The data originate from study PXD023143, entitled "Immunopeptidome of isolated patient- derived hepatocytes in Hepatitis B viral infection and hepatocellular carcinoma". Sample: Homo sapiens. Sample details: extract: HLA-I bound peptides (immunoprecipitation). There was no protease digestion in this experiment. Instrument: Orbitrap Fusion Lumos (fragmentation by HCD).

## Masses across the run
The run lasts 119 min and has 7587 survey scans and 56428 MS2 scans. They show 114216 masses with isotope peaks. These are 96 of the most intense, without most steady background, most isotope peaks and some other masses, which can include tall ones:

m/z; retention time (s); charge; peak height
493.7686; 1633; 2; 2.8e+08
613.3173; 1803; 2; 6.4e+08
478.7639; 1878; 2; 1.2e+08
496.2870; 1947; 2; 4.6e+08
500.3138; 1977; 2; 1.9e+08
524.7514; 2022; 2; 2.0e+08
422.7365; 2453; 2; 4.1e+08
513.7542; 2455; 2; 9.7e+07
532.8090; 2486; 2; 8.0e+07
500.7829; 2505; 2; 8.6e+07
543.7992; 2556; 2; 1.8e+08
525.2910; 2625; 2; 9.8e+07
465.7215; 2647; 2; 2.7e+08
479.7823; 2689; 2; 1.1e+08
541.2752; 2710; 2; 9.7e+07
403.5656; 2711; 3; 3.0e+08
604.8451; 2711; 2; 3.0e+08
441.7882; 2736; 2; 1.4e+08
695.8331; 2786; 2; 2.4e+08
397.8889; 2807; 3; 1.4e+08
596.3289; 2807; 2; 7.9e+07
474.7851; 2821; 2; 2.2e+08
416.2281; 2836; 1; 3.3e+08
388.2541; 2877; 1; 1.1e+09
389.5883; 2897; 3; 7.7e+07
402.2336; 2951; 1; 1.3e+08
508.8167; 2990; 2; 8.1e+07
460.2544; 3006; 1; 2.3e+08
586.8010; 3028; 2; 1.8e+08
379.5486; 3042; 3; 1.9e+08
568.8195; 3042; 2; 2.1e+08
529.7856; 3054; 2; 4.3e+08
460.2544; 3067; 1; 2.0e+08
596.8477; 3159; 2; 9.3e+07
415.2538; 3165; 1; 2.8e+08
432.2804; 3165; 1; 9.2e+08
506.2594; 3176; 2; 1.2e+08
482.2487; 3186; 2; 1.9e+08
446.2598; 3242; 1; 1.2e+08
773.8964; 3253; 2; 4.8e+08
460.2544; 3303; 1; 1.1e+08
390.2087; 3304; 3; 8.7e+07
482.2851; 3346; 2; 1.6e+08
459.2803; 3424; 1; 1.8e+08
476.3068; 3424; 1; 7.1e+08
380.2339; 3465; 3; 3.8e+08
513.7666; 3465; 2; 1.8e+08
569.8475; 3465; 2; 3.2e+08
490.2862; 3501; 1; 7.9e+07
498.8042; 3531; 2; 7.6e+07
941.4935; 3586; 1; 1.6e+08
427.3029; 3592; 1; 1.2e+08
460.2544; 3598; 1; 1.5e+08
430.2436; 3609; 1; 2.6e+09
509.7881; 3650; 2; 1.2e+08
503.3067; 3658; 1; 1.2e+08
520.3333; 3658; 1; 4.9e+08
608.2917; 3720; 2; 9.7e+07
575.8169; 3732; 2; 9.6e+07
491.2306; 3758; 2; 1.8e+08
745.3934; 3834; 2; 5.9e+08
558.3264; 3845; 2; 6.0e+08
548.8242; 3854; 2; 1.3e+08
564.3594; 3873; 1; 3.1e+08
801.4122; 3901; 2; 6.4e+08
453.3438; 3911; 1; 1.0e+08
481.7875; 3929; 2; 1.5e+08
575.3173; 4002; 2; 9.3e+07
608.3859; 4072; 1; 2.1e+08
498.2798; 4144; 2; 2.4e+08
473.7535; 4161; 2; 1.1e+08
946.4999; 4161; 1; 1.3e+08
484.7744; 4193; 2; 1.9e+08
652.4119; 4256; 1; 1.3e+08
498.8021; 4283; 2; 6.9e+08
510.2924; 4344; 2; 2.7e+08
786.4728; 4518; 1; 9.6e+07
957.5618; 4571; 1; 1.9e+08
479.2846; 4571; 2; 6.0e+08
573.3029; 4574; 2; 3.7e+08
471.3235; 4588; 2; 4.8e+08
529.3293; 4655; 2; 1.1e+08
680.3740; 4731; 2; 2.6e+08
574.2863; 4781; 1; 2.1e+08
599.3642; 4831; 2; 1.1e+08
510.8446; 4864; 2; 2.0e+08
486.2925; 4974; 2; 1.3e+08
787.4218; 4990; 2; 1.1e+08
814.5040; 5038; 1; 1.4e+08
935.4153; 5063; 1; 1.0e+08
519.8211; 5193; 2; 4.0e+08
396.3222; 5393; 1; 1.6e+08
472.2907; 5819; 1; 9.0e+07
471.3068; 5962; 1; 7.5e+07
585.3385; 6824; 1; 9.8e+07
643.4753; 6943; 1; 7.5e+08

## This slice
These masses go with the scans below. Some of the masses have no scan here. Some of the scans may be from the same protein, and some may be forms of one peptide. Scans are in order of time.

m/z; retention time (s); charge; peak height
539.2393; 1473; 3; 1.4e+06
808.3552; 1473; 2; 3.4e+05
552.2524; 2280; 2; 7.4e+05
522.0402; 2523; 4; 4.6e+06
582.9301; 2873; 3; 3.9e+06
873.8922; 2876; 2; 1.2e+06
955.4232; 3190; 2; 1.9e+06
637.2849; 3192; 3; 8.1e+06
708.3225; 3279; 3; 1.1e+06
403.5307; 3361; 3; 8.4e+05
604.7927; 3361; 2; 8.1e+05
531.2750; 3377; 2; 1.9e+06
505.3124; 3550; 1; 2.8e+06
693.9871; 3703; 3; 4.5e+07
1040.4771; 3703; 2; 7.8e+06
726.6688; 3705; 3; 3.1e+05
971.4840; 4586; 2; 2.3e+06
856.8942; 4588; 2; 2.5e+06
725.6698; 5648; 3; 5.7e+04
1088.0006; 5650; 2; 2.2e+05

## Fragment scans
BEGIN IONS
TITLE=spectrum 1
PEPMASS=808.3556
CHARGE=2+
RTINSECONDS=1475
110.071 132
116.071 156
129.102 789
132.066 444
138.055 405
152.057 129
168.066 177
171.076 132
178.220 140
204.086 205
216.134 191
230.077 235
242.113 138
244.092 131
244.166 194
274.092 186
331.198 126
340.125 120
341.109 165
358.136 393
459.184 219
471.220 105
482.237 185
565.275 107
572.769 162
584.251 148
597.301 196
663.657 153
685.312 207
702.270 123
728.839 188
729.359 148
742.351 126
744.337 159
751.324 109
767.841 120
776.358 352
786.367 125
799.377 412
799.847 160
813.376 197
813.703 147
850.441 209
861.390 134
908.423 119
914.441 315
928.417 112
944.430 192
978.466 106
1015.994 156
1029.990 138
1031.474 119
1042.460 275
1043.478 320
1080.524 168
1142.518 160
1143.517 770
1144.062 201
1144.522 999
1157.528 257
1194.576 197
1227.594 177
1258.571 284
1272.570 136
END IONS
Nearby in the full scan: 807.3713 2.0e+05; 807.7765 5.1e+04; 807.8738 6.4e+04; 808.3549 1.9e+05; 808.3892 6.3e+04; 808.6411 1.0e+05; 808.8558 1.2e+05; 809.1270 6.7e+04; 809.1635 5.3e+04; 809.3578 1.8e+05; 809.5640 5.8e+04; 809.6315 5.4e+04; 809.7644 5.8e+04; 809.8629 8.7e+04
Candidates, best first:
1. NDQTNEGIM(+15.99)HESKP, 99%
Source protein: Carbamoyl-phosphate synthase [ammonia], mitochondrial (CPS1, P31327)
Peak assignments:
- 116.071: y1
- 244.166: y2
- 331.198: y3
- 597.301: y5
- 744.337: y6
- 914.441: y8
- 1043.478: y9
- 1157.528: y10
- 1258.571: y11
- 230.077: b2
- 358.136: b3
- 459.184: b4
- 702.270: b6
- 850.441: y8-CH4SO
- 1194.576: y11-CH4SO
- 685.312: y12-NH3^2
- 340.125: b3-H2O
- 341.109: b3-NH3
- 776.358: parent-CH4SO^2
- 799.847: parent-NH3^2
- 482.237: int HESK
- 110.071: imm H

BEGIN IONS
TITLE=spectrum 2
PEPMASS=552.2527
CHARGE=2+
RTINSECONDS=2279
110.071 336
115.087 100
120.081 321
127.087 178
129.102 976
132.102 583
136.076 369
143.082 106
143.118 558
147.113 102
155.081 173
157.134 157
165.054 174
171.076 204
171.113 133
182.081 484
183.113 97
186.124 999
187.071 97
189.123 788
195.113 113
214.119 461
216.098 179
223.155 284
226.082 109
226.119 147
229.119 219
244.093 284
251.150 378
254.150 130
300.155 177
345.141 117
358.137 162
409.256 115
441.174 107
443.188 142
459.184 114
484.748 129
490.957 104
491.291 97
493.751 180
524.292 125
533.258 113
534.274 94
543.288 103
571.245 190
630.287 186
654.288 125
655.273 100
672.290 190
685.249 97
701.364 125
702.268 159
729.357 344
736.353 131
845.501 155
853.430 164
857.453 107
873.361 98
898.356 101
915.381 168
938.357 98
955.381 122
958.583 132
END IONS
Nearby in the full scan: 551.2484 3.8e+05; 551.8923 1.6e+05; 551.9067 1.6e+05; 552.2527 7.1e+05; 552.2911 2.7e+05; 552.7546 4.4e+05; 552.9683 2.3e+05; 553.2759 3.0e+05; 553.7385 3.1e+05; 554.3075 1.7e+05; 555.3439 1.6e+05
Candidates, best first:
1. NVNDQTNEGI, 99%
Source protein: Carbamoyl-phosphate synthase [ammonia], mitochondrial (CPS1, P31327)
Peak assignments:
- 132.102: y1
- 189.123: y2
- 533.258: y5
- 214.119: b2
- 443.188: b4
- 571.245: b5
- 672.290: b6
- 915.381: b8
- 171.113: y2-H2O
- 300.155: y3-H2O
- 873.361: y8-NH3
- 654.288: b6-H2O
- 655.273: b6-NH3
- 898.356: b8-NH3
- 955.381: b9-NH3
- 186.124: a2
- 345.141: int DQT
- 358.137: int NDQ
- 459.184: int NDQT

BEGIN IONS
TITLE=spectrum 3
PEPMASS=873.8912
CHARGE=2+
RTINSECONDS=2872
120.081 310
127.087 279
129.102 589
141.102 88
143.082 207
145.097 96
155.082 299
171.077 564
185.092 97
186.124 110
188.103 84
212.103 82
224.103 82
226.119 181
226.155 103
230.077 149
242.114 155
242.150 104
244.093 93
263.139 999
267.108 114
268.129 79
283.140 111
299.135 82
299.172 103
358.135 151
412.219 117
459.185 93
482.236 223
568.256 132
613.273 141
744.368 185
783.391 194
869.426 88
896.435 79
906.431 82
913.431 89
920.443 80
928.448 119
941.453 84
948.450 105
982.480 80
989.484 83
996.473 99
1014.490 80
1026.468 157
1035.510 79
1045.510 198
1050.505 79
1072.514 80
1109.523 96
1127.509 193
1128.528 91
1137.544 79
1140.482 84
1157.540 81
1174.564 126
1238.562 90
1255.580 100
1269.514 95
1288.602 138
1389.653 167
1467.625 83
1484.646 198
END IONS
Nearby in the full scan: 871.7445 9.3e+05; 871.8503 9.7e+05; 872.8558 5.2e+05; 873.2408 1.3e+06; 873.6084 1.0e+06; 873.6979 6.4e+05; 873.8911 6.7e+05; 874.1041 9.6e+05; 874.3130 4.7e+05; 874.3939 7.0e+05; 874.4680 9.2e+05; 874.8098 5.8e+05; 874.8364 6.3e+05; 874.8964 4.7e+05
Against scan 1, this peptide measures about 131.07 Da heavier. Shared peaks include that scan's b2, b3 and b4. Shifted by that mass: that scan's y8 to 1045.510 (y9 here), y9 to 1174.564 (y10 here), y10 to 1288.602 (y11 here), y11 to 1389.653 (y12 here).
Candidates, best first:
1. NDQTNEGIMHESKPF, 99%
Source protein: Carbamoyl-phosphate synthase [ammonia], mitochondrial (CPS1, P31327)
Peak assignments:
- 263.139: y2
- 744.368: y6
- 1045.510: y9
- 1174.564: y10
- 1288.602: y11
- 1389.653: y12
- 230.077: b2
- 358.135: b3
- 459.185: b4
- 1140.482: b10
- 1269.514: b11
- 1484.646: b13
- 1157.540: y10-NH3
- 1467.625: b13-NH3
- 482.236: int HESK
- 120.081: imm F

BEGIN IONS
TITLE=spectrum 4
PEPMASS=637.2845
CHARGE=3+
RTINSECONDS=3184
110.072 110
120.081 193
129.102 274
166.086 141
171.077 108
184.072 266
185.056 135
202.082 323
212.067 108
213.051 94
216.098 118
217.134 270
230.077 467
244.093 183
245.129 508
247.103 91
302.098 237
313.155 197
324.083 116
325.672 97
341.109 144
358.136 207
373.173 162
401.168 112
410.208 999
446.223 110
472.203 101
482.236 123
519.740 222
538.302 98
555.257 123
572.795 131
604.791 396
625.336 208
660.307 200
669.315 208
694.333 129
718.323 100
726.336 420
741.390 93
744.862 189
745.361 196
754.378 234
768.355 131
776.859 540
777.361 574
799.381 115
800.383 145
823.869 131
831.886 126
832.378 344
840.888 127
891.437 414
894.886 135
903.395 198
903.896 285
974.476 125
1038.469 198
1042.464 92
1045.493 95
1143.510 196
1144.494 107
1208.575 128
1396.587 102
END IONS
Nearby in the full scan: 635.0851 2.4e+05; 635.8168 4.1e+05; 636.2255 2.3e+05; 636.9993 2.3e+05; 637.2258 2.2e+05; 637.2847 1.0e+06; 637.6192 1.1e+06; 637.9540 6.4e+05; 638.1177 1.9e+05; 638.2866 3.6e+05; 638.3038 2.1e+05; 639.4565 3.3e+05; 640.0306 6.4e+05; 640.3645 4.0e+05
Compared with scan 1, the neutral mass is about 294.14 Da heavier. The peaks in common include scan 1's b2 and b3. Moved by the same mass: that scan's y1 to 410.208 (y3 here), y2 to 538.302 (y4 here), y3 to 625.336 (y5 here), y5 to 891.437 (y7 here), y6 to 1038.469 (y8 here).
Candidates, best first:
1. NDQTNEGIM(+15.99)HESKPFF, 99%
Source protein: Carbamoyl-phosphate synthase [ammonia], mitochondrial (CPS1, P31327)
Peak assignments:
- 166.086: y1
- 313.155: y2
- 410.208: y3
- 538.302: y4
- 625.336: y5
- 754.378: y6
- 891.437: y7
- 446.223: y7^2
- 1038.469: y8
- 519.740: y8^2
- 1208.575: y10
- 604.791: y10^2
- 669.315: y11^2
- 726.336: y12^2
- 776.859: y13^2
- 840.888: y14^2
- 230.077: b2
- 358.136: b3
- 974.476: y8-CH4SO
- 572.795: y10-CH4SO^2
- 660.307: y11-H2O^2
- 694.333: y12-CH4SO^2
- 744.862: y13-CH4SO^2
- 831.886: y14-H2O^2
- 832.378: y14-NH3^2
- 212.067: b2-H2O
- 213.051: b2-NH3
- 341.109: b3-NH3
- 202.082: a2
- 216.098: int TN
- 217.134: int PF-CO
- 244.093: int DQ
- 245.129: int PF
- 482.236: int HESK
- 110.072: imm H
- 120.081: imm F
- 745.361: y13-CH4SO^2 isotope
- 777.361: y13^2 isotope

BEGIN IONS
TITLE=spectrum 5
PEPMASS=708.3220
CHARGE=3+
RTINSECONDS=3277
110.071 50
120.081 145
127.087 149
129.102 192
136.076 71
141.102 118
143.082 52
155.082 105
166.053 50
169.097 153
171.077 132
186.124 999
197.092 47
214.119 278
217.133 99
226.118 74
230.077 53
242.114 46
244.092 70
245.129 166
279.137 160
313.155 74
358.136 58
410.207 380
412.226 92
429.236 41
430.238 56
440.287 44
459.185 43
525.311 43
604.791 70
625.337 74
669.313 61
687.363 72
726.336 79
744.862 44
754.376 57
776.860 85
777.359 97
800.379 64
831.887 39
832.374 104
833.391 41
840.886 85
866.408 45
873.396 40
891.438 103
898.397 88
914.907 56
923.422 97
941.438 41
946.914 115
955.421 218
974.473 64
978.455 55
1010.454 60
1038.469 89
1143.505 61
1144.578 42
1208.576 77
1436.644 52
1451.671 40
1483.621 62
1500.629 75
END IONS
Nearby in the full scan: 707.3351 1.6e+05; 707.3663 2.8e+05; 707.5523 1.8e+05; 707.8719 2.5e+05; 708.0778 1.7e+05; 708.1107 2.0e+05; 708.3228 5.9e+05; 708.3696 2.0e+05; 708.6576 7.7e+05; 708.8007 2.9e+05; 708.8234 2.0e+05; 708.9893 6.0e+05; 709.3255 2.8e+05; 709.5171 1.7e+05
Against scan 4, the neutral mass is about 213.11 Da heavier. Shared peaks include scan 4's y7, y8, y10, y10^2, y11^2, y12^2, y13^2 and y14^2.
Candidates, best first:
1. NVNDQTNEGIM(+15.99)HESKPFF, 99%
Source protein: Carbamoyl-phosphate synthase [ammonia], mitochondrial (CPS1, P31327)
Peak assignments:
- 313.155: y2
- 410.207: y3
- 625.337: y5
- 754.376: y6
- 891.438: y7
- 1038.469: y8
- 1208.576: y10
- 604.791: y10^2
- 669.313: y11^2
- 1451.671: y12
- 726.336: y12^2
- 776.860: y13^2
- 840.886: y14^2
- 898.397: y15^2
- 955.421: y16^2
- 214.119: b2
- 974.473: y8-CH4SO
- 1144.578: y10-CH4SO
- 744.862: y13-CH4SO^2
- 831.887: y14-H2O^2
- 832.374: y14-NH3^2
- 866.408: y15-CH4SO^2
- 923.422: y16-CH4SO^2
- 946.914: y16-NH3^2
- 197.092: b2-NH3
- 186.124: a2
- 217.133: int PF-CO
- 230.077: int ND
- 244.092: int DQ
- 245.129: int PF
- 358.136: int NDQ
- 459.185: int NDQT
- 110.071: imm H
- 120.081: imm F
- 777.359: y13^2 isotope

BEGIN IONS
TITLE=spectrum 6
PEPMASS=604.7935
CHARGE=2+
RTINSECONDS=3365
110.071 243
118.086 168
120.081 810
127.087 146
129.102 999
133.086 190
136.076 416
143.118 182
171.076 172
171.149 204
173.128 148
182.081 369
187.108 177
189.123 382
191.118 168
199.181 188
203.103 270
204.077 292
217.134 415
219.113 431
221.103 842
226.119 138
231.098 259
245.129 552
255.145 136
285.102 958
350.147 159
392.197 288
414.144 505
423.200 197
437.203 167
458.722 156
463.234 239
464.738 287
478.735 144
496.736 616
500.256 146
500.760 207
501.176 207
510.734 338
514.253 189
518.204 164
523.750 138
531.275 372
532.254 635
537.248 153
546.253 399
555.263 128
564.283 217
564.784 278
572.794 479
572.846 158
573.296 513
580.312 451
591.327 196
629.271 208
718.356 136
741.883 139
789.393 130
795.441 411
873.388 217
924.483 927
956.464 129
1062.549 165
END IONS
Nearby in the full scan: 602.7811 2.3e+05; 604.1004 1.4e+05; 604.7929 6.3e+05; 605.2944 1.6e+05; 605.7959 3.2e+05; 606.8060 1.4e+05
Candidates, best first:
1. M(+15.99)HESKPFFAV, 99%
Source protein: Carbamoyl-phosphate synthase [ammonia], mitochondrial (CPS1, P31327)
Peak assignments:
- 118.086: y1
- 189.123: y2
- 580.312: y5
- 795.441: y7
- 924.483: y8
- 531.275: y9^2
- 285.102: b2
- 414.144: b3
- 501.176: b4
- 629.271: b5
- 873.388: b7
- 437.203: b7^2
- 510.734: b8^2
- 546.253: b9^2
- 221.103: b2-CH4SO
- 350.147: b3-CH4SO
- 956.464: b8-CH4SO
- 537.248: b9-H2O^2
- 572.794: parent-CH4SO^2
- 392.197: int PFF
- 463.234: int PFFA
- 110.071: imm H
- 120.081: imm F
- 573.296: parent-CH4SO^2 isotope

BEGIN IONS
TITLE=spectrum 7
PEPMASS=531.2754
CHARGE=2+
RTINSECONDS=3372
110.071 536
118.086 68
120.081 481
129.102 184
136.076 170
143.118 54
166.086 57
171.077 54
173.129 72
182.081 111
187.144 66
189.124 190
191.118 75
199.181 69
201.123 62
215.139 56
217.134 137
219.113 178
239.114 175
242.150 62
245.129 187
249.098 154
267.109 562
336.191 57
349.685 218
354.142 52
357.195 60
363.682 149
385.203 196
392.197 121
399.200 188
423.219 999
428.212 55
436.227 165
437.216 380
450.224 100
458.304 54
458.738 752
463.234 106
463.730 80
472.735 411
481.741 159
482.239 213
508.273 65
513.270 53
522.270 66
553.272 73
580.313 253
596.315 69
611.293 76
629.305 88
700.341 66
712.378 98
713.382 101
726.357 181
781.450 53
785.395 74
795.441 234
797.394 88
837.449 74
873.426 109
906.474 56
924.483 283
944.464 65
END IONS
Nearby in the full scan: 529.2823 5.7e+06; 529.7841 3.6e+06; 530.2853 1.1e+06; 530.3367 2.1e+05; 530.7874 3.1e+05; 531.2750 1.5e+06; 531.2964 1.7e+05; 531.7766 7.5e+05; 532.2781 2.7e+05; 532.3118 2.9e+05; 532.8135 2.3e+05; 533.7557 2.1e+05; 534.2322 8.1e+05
Compared with scan 6, the neutral mass is about 147.04 Da lighter. The peaks in common include that scan's y1, y2, y5, y7 and y8. Shifted by that mass, divided by the ion's charge: that scan's b3 to 267.109 (b2 here), b4 to 354.142 (b3 here), b5 to 482.239 (b4 here), b7 to 726.357 (b6 here), b7^2 to 363.682 (b6^2 here).
Candidates, best first:
1. HESKPFFAV, 99%
Source protein: Carbamoyl-phosphate synthase [ammonia], mitochondrial (CPS1, P31327)
Peak assignments:
- 118.086: y1
- 189.124: y2
- 336.191: y3
- 580.313: y5
- 795.441: y7
- 924.483: y8
- 267.109: b2
- 354.142: b3
- 482.239: b4
- 726.357: b6
- 363.682: b6^2
- 873.426: b7
- 437.216: b7^2
- 944.464: b8
- 472.735: b8^2
- 906.474: y8-H2O
- 249.098: b2-H2O
- 428.212: b7-H2O^2
- 463.730: b8-H2O^2
- 239.114: a2
- 522.270: parent-H2O^2
- 191.118: int FA-CO
- 217.134: int PF-CO
- 219.113: int FA
- 245.129: int PF
- 392.197: int PFF
- 463.234: int PFFA
- 110.071: imm H
- 120.081: imm F

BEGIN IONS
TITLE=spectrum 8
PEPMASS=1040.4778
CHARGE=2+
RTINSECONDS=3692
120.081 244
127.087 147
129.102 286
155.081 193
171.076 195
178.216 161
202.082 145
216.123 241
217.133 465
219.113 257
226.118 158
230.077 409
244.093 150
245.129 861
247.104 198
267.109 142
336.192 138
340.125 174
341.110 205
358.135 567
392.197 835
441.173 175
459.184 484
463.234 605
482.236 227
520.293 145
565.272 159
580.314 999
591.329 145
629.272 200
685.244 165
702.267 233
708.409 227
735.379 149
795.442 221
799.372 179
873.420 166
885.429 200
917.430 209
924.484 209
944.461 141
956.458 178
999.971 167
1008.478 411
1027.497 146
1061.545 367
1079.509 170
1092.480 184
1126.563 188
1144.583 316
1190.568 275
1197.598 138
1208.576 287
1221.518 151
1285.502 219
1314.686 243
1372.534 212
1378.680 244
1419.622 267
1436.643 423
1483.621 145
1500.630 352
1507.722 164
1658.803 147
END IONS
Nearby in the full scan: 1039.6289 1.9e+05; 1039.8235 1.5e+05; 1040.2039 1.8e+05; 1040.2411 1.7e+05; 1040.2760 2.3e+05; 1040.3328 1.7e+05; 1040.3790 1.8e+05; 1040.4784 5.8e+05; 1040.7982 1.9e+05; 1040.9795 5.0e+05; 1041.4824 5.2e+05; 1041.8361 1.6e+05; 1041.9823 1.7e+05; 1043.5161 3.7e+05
Against scan 4, the neutral mass is about 170.11 Da heavier. Recurring here: that scan's b2 and b3. Moved by the same mass: that scan's y1 to 336.192 (y3 here), y3 to 580.314 (y5 here), y4 to 708.409 (y6 here), y5 to 795.442 (y7 here), y6 to 924.484 (y8 here).
Candidates, best first:
1. NDQTNEGIM(+15.99)HESKPFFAV, 99%
Source protein: Carbamoyl-phosphate synthase [ammonia], mitochondrial (CPS1, P31327)
Peak assignments:
- 336.192: y3
- 580.314: y5
- 708.409: y6
- 795.442: y7
- 924.484: y8
- 1061.545: y9
- 1208.576: y10
- 1378.680: y12
- 1507.722: y13
- 230.077: b2
- 358.135: b3
- 459.184: b4
- 702.267: b6
- 1285.502: b11
- 1372.534: b12
- 1500.630: b13
- 1144.583: y10-CH4SO
- 1190.568: y10-H2O
- 1314.686: y12-CH4SO
- 917.430: y16-NH3^2
- 340.125: b3-H2O
- 341.110: b3-NH3
- 441.173: b4-H2O
- 685.244: b6-NH3
- 1221.518: b11-CH4SO
- 1436.643: b13-CH4SO
- 1483.621: b13-NH3
- 202.082: a2
- 1008.478: parent-CH4SO^2
- 217.133: int PF-CO
- 219.113: int FA
- 244.093: int DQ
- 245.129: int PF
- 267.109: int HE
- 392.197: int PFF
- 463.234: int PFFA
- 482.236: int HESK
- 520.293: int KPFF
- 120.081: imm F

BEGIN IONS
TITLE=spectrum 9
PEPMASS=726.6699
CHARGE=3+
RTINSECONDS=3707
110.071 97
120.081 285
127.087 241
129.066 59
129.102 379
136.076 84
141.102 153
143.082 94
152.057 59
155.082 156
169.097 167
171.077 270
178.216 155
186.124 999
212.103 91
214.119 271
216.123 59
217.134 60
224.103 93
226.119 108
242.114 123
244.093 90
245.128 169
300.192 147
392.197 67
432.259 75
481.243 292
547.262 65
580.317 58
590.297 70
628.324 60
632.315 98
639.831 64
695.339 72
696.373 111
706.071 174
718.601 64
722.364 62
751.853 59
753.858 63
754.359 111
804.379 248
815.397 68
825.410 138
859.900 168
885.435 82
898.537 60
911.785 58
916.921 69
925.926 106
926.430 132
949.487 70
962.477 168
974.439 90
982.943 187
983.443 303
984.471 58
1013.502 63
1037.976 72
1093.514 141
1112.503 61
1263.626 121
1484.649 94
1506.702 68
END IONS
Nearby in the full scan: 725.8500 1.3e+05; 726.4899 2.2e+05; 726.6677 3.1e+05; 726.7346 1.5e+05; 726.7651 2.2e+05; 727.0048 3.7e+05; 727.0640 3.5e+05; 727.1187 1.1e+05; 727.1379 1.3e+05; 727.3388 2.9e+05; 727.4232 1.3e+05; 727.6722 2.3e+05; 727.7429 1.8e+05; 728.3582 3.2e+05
Compared with scan 5, this peptide measures about 55.04 Da heavier. Recurring here: scan 5's b2. Shifted by that mass, divided by the ion's charge: scan 5's y8 to 1093.514 (y9 here), y10 to 1263.626 (y11 here), y10^2 to 632.315 (y11^2 here), y12 to 1506.702 (y13 here), y12^2 to 753.858 (y13^2 here).
Candidates, best first:
1. NVNDQTNEGIMHESKPFFA, 99%
Source protein: Carbamoyl-phosphate synthase [ammonia], mitochondrial (CPS1, P31327)
Peak assignments:
- 481.243: y4
- 696.373: y6
- 825.410: y7
- 962.477: y8
- 1093.514: y9
- 547.262: y9^2
- 1263.626: y11
- 632.315: y11^2
- 1506.702: y13
- 753.858: y13^2
- 804.379: y14^2
- 925.926: y16^2
- 982.943: y17^2
- 214.119: b2
- 859.900: y15-NH3^2
- 916.921: y16-H2O^2
- 974.439: y17-NH3^2
- 186.124: a2
- 217.134: int PF-CO
- 244.093: int DQ
- 245.128: int PF
- 392.197: int PFF
- 110.071: imm H
- 120.081: imm F
- 754.359: y13^2 isotope
- 926.430: y16^2 isotope
- 983.443: y17^2 isotope

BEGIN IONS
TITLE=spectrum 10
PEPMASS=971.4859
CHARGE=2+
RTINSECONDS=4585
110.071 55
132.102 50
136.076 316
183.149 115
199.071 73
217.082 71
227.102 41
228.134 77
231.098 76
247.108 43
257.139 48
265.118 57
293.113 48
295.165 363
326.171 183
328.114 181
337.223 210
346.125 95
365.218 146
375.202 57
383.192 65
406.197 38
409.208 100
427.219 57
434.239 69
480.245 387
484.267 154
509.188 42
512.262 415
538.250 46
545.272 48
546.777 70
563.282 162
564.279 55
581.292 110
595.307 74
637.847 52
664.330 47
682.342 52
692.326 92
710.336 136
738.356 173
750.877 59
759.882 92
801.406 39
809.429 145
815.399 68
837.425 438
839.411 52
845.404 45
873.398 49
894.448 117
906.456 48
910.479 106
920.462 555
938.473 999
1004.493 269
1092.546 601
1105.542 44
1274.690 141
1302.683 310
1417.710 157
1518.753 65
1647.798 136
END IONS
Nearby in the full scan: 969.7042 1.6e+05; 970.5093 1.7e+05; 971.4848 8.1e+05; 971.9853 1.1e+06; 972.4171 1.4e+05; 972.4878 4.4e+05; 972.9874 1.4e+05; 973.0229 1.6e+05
Candidates, best first:
1. VQFHPEVTPGPIDTEYL, 99%
Source protein: Carbamoyl-phosphate synthase [ammonia], mitochondrial (CPS1, P31327)
Peak assignments:
- 132.102: y1
- 295.165: y2
- 1004.493: y9
- 1105.542: y10
- 228.134: b2
- 375.202: b3
- 512.262: b4
- 738.356: b6
- 837.425: b7
- 938.473: b8
- 1092.546: b10
- 546.777: b10^2
- 595.307: b11^2
- 1302.683: b12
- 1417.710: b13
- 1518.753: b14
- 759.882: b14^2
- 1647.798: b15
- 406.197: y3-H2O
- 920.462: b8-H2O
- 750.877: b14-H2O^2
- 815.399: b15-H2O^2
- 484.267: a4
- 809.429: a7
- 910.479: a8
- 1274.690: a12
- 199.071: int DT-H2O
- 217.082: int DT
- 227.102: int PE
- 231.098: int TE
- 265.118: int EY-CO
- 293.113: int EY
- 326.171: int PEV
- 328.114: int DTE-H2O
- 346.125: int DTE
- 365.218: int PGPI
- 383.192: int GPID
- 427.219: int PEVT
- 480.245: int PGPID
- 509.188: int DTEY
- 581.292: int PEVTPG
- 110.071: imm H
- 136.076: imm Y

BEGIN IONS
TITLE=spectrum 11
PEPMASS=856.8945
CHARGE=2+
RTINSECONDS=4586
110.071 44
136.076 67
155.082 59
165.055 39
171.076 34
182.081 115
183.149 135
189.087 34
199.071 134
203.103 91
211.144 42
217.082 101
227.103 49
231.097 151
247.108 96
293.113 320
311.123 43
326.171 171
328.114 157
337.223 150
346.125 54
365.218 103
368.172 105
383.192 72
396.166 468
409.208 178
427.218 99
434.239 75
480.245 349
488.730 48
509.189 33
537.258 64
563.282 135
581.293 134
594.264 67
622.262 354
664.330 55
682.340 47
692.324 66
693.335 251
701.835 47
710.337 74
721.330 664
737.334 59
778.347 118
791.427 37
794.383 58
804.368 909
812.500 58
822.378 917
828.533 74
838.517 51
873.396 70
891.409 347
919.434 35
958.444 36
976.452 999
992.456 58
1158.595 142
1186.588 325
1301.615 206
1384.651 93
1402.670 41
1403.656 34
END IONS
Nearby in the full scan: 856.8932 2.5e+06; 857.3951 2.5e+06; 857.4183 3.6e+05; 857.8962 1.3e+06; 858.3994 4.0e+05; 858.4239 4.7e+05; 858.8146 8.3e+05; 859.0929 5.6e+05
Candidates, best first:
1. (-17.03)-QFHPEVTPGPIDTEY, 99%
Source protein: Carbamoyl-phosphate synthase [ammonia], mitochondrial (CPS1, P31327)
Peak assignments:
- 182.081: y1
- 311.123: y2
- 737.334: y6
- 891.409: y8
- 992.456: y9
- 396.166: b3
- 622.262: b5
- 721.330: b6
- 822.378: b7
- 919.434: b8
- 976.452: b9
- 488.730: b9^2
- 537.258: b10^2
- 1186.588: b11
- 1301.615: b12
- 1402.670: b13
- 701.835: b13^2
- 293.113: y2-H2O
- 509.189: y4-H2O
- 873.396: y8-H2O
- 804.368: b7-H2O
- 958.444: b9-H2O
- 1384.651: b13-H2O
- 368.172: a3
- 594.264: a5
- 693.335: a6
- 794.383: a7
- 1158.595: a11
- 155.082: int PG
- 183.149: int PI-CO
- 189.087: int DT-CO
- 199.071: int DT-H2O
- 203.103: int TE-CO
- 211.144: int PI
- 217.082: int DT
- 227.103: int PE
- 231.097: int TE
- 326.171: int PEV
- 328.114: int DTE-H2O
- 346.125: int DTE
- 365.218: int PGPI
- 383.192: int GPID
- 427.218: int PEVT
- 480.245: int PGPID
- 581.293: int PEVTPG
- 110.071: imm H
- 136.076: imm Y

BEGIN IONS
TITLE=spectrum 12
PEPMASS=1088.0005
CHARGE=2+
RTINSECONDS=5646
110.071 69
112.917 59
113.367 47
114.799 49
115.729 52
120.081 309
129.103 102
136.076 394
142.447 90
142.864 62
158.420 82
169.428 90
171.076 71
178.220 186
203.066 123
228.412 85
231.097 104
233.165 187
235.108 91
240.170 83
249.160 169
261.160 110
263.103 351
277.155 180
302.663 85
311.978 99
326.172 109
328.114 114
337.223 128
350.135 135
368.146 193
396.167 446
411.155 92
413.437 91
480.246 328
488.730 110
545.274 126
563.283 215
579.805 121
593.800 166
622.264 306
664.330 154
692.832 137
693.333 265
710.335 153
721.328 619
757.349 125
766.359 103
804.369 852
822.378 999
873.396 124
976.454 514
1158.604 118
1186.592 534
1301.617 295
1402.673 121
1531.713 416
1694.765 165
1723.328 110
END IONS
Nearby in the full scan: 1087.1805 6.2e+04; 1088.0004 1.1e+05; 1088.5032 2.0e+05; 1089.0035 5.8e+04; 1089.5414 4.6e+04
Compared with scan 11, the neutral mass is about 462.21 Da heavier. The peaks in common include that scan's b5, b6, b7, b9, b9^2, b11, b12 and b13.
Candidates, best first:
1. (-17.03)-QFHPEVTPGPIDTEYLFDS, 99%
Source protein: Carbamoyl-phosphate synthase [ammonia], mitochondrial (CPS1, P31327)
Peak assignments:
- 368.146: y3
- 396.167: b3
- 622.264: b5
- 721.328: b6
- 822.378: b7
- 976.454: b9
- 488.730: b9^2
- 1186.592: b11
- 593.800: b11^2
- 1301.617: b12
- 1402.673: b13
- 1531.713: b14
- 766.359: b14^2
- 1694.765: b15
- 203.066: y2-H2O
- 350.135: y3-H2O
- 804.369: b7-H2O
- 692.832: b13-H2O^2
- 757.349: b14-H2O^2
- 693.333: a6
- 1158.604: a11
- 231.097: int TE
- 233.165: int LF-CO
- 235.108: int FD-CO
- 249.160: int YL-CO
- 261.160: int LF
- 263.103: int FD
- 277.155: int YL
- 326.172: int PEV
- 480.246: int PGPID
- 110.071: imm H
- 120.081: imm F
- 136.076: imm Y

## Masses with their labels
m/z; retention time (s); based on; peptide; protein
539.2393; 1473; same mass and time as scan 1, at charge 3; NDQTNEGIM(+15.99)HESKP; CPS1
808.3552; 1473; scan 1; NDQTNEGIM(+15.99)HESKP; CPS1
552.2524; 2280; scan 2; NVNDQTNEGI; CPS1
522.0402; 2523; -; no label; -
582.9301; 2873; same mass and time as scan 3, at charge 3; NDQTNEGIMHESKPF; CPS1
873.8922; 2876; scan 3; NDQTNEGIMHESKPF; CPS1
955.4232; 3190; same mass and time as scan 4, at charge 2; NDQTNEGIM(+15.99)HESKPFF; CPS1
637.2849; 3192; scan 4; NDQTNEGIM(+15.99)HESKPFF; CPS1
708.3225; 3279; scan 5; NVNDQTNEGIM(+15.99)HESKPFF; CPS1
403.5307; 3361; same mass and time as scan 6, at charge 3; M(+15.99)HESKPFFAV; CPS1
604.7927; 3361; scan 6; M(+15.99)HESKPFFAV; CPS1
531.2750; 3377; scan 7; HESKPFFAV; CPS1
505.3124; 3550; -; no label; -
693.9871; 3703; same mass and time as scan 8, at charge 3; NDQTNEGIM(+15.99)HESKPFFAV; CPS1
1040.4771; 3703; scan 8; NDQTNEGIM(+15.99)HESKPFFAV; CPS1
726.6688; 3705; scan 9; NVNDQTNEGIMHESKPFFA; CPS1
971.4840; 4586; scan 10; VQFHPEVTPGPIDTEYL; CPS1
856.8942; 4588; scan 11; (-17.03)-QFHPEVTPGPIDTEY; CPS1
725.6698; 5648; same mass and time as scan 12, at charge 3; (-17.03)-QFHPEVTPGPIDTEYLFDS; CPS1
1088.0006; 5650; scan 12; (-17.03)-QFHPEVTPGPIDTEYLFDS; CPS1

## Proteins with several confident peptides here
- Scans 1, 2, 3, 4, 5, 6, 7, 8, 9, 10, 11 and 12: 12 peptides of Carbamoyl-phosphate synthase [ammonia], mitochondrial (CPS1, P31327). These scans cover residues 355-393 of its 1500 residues.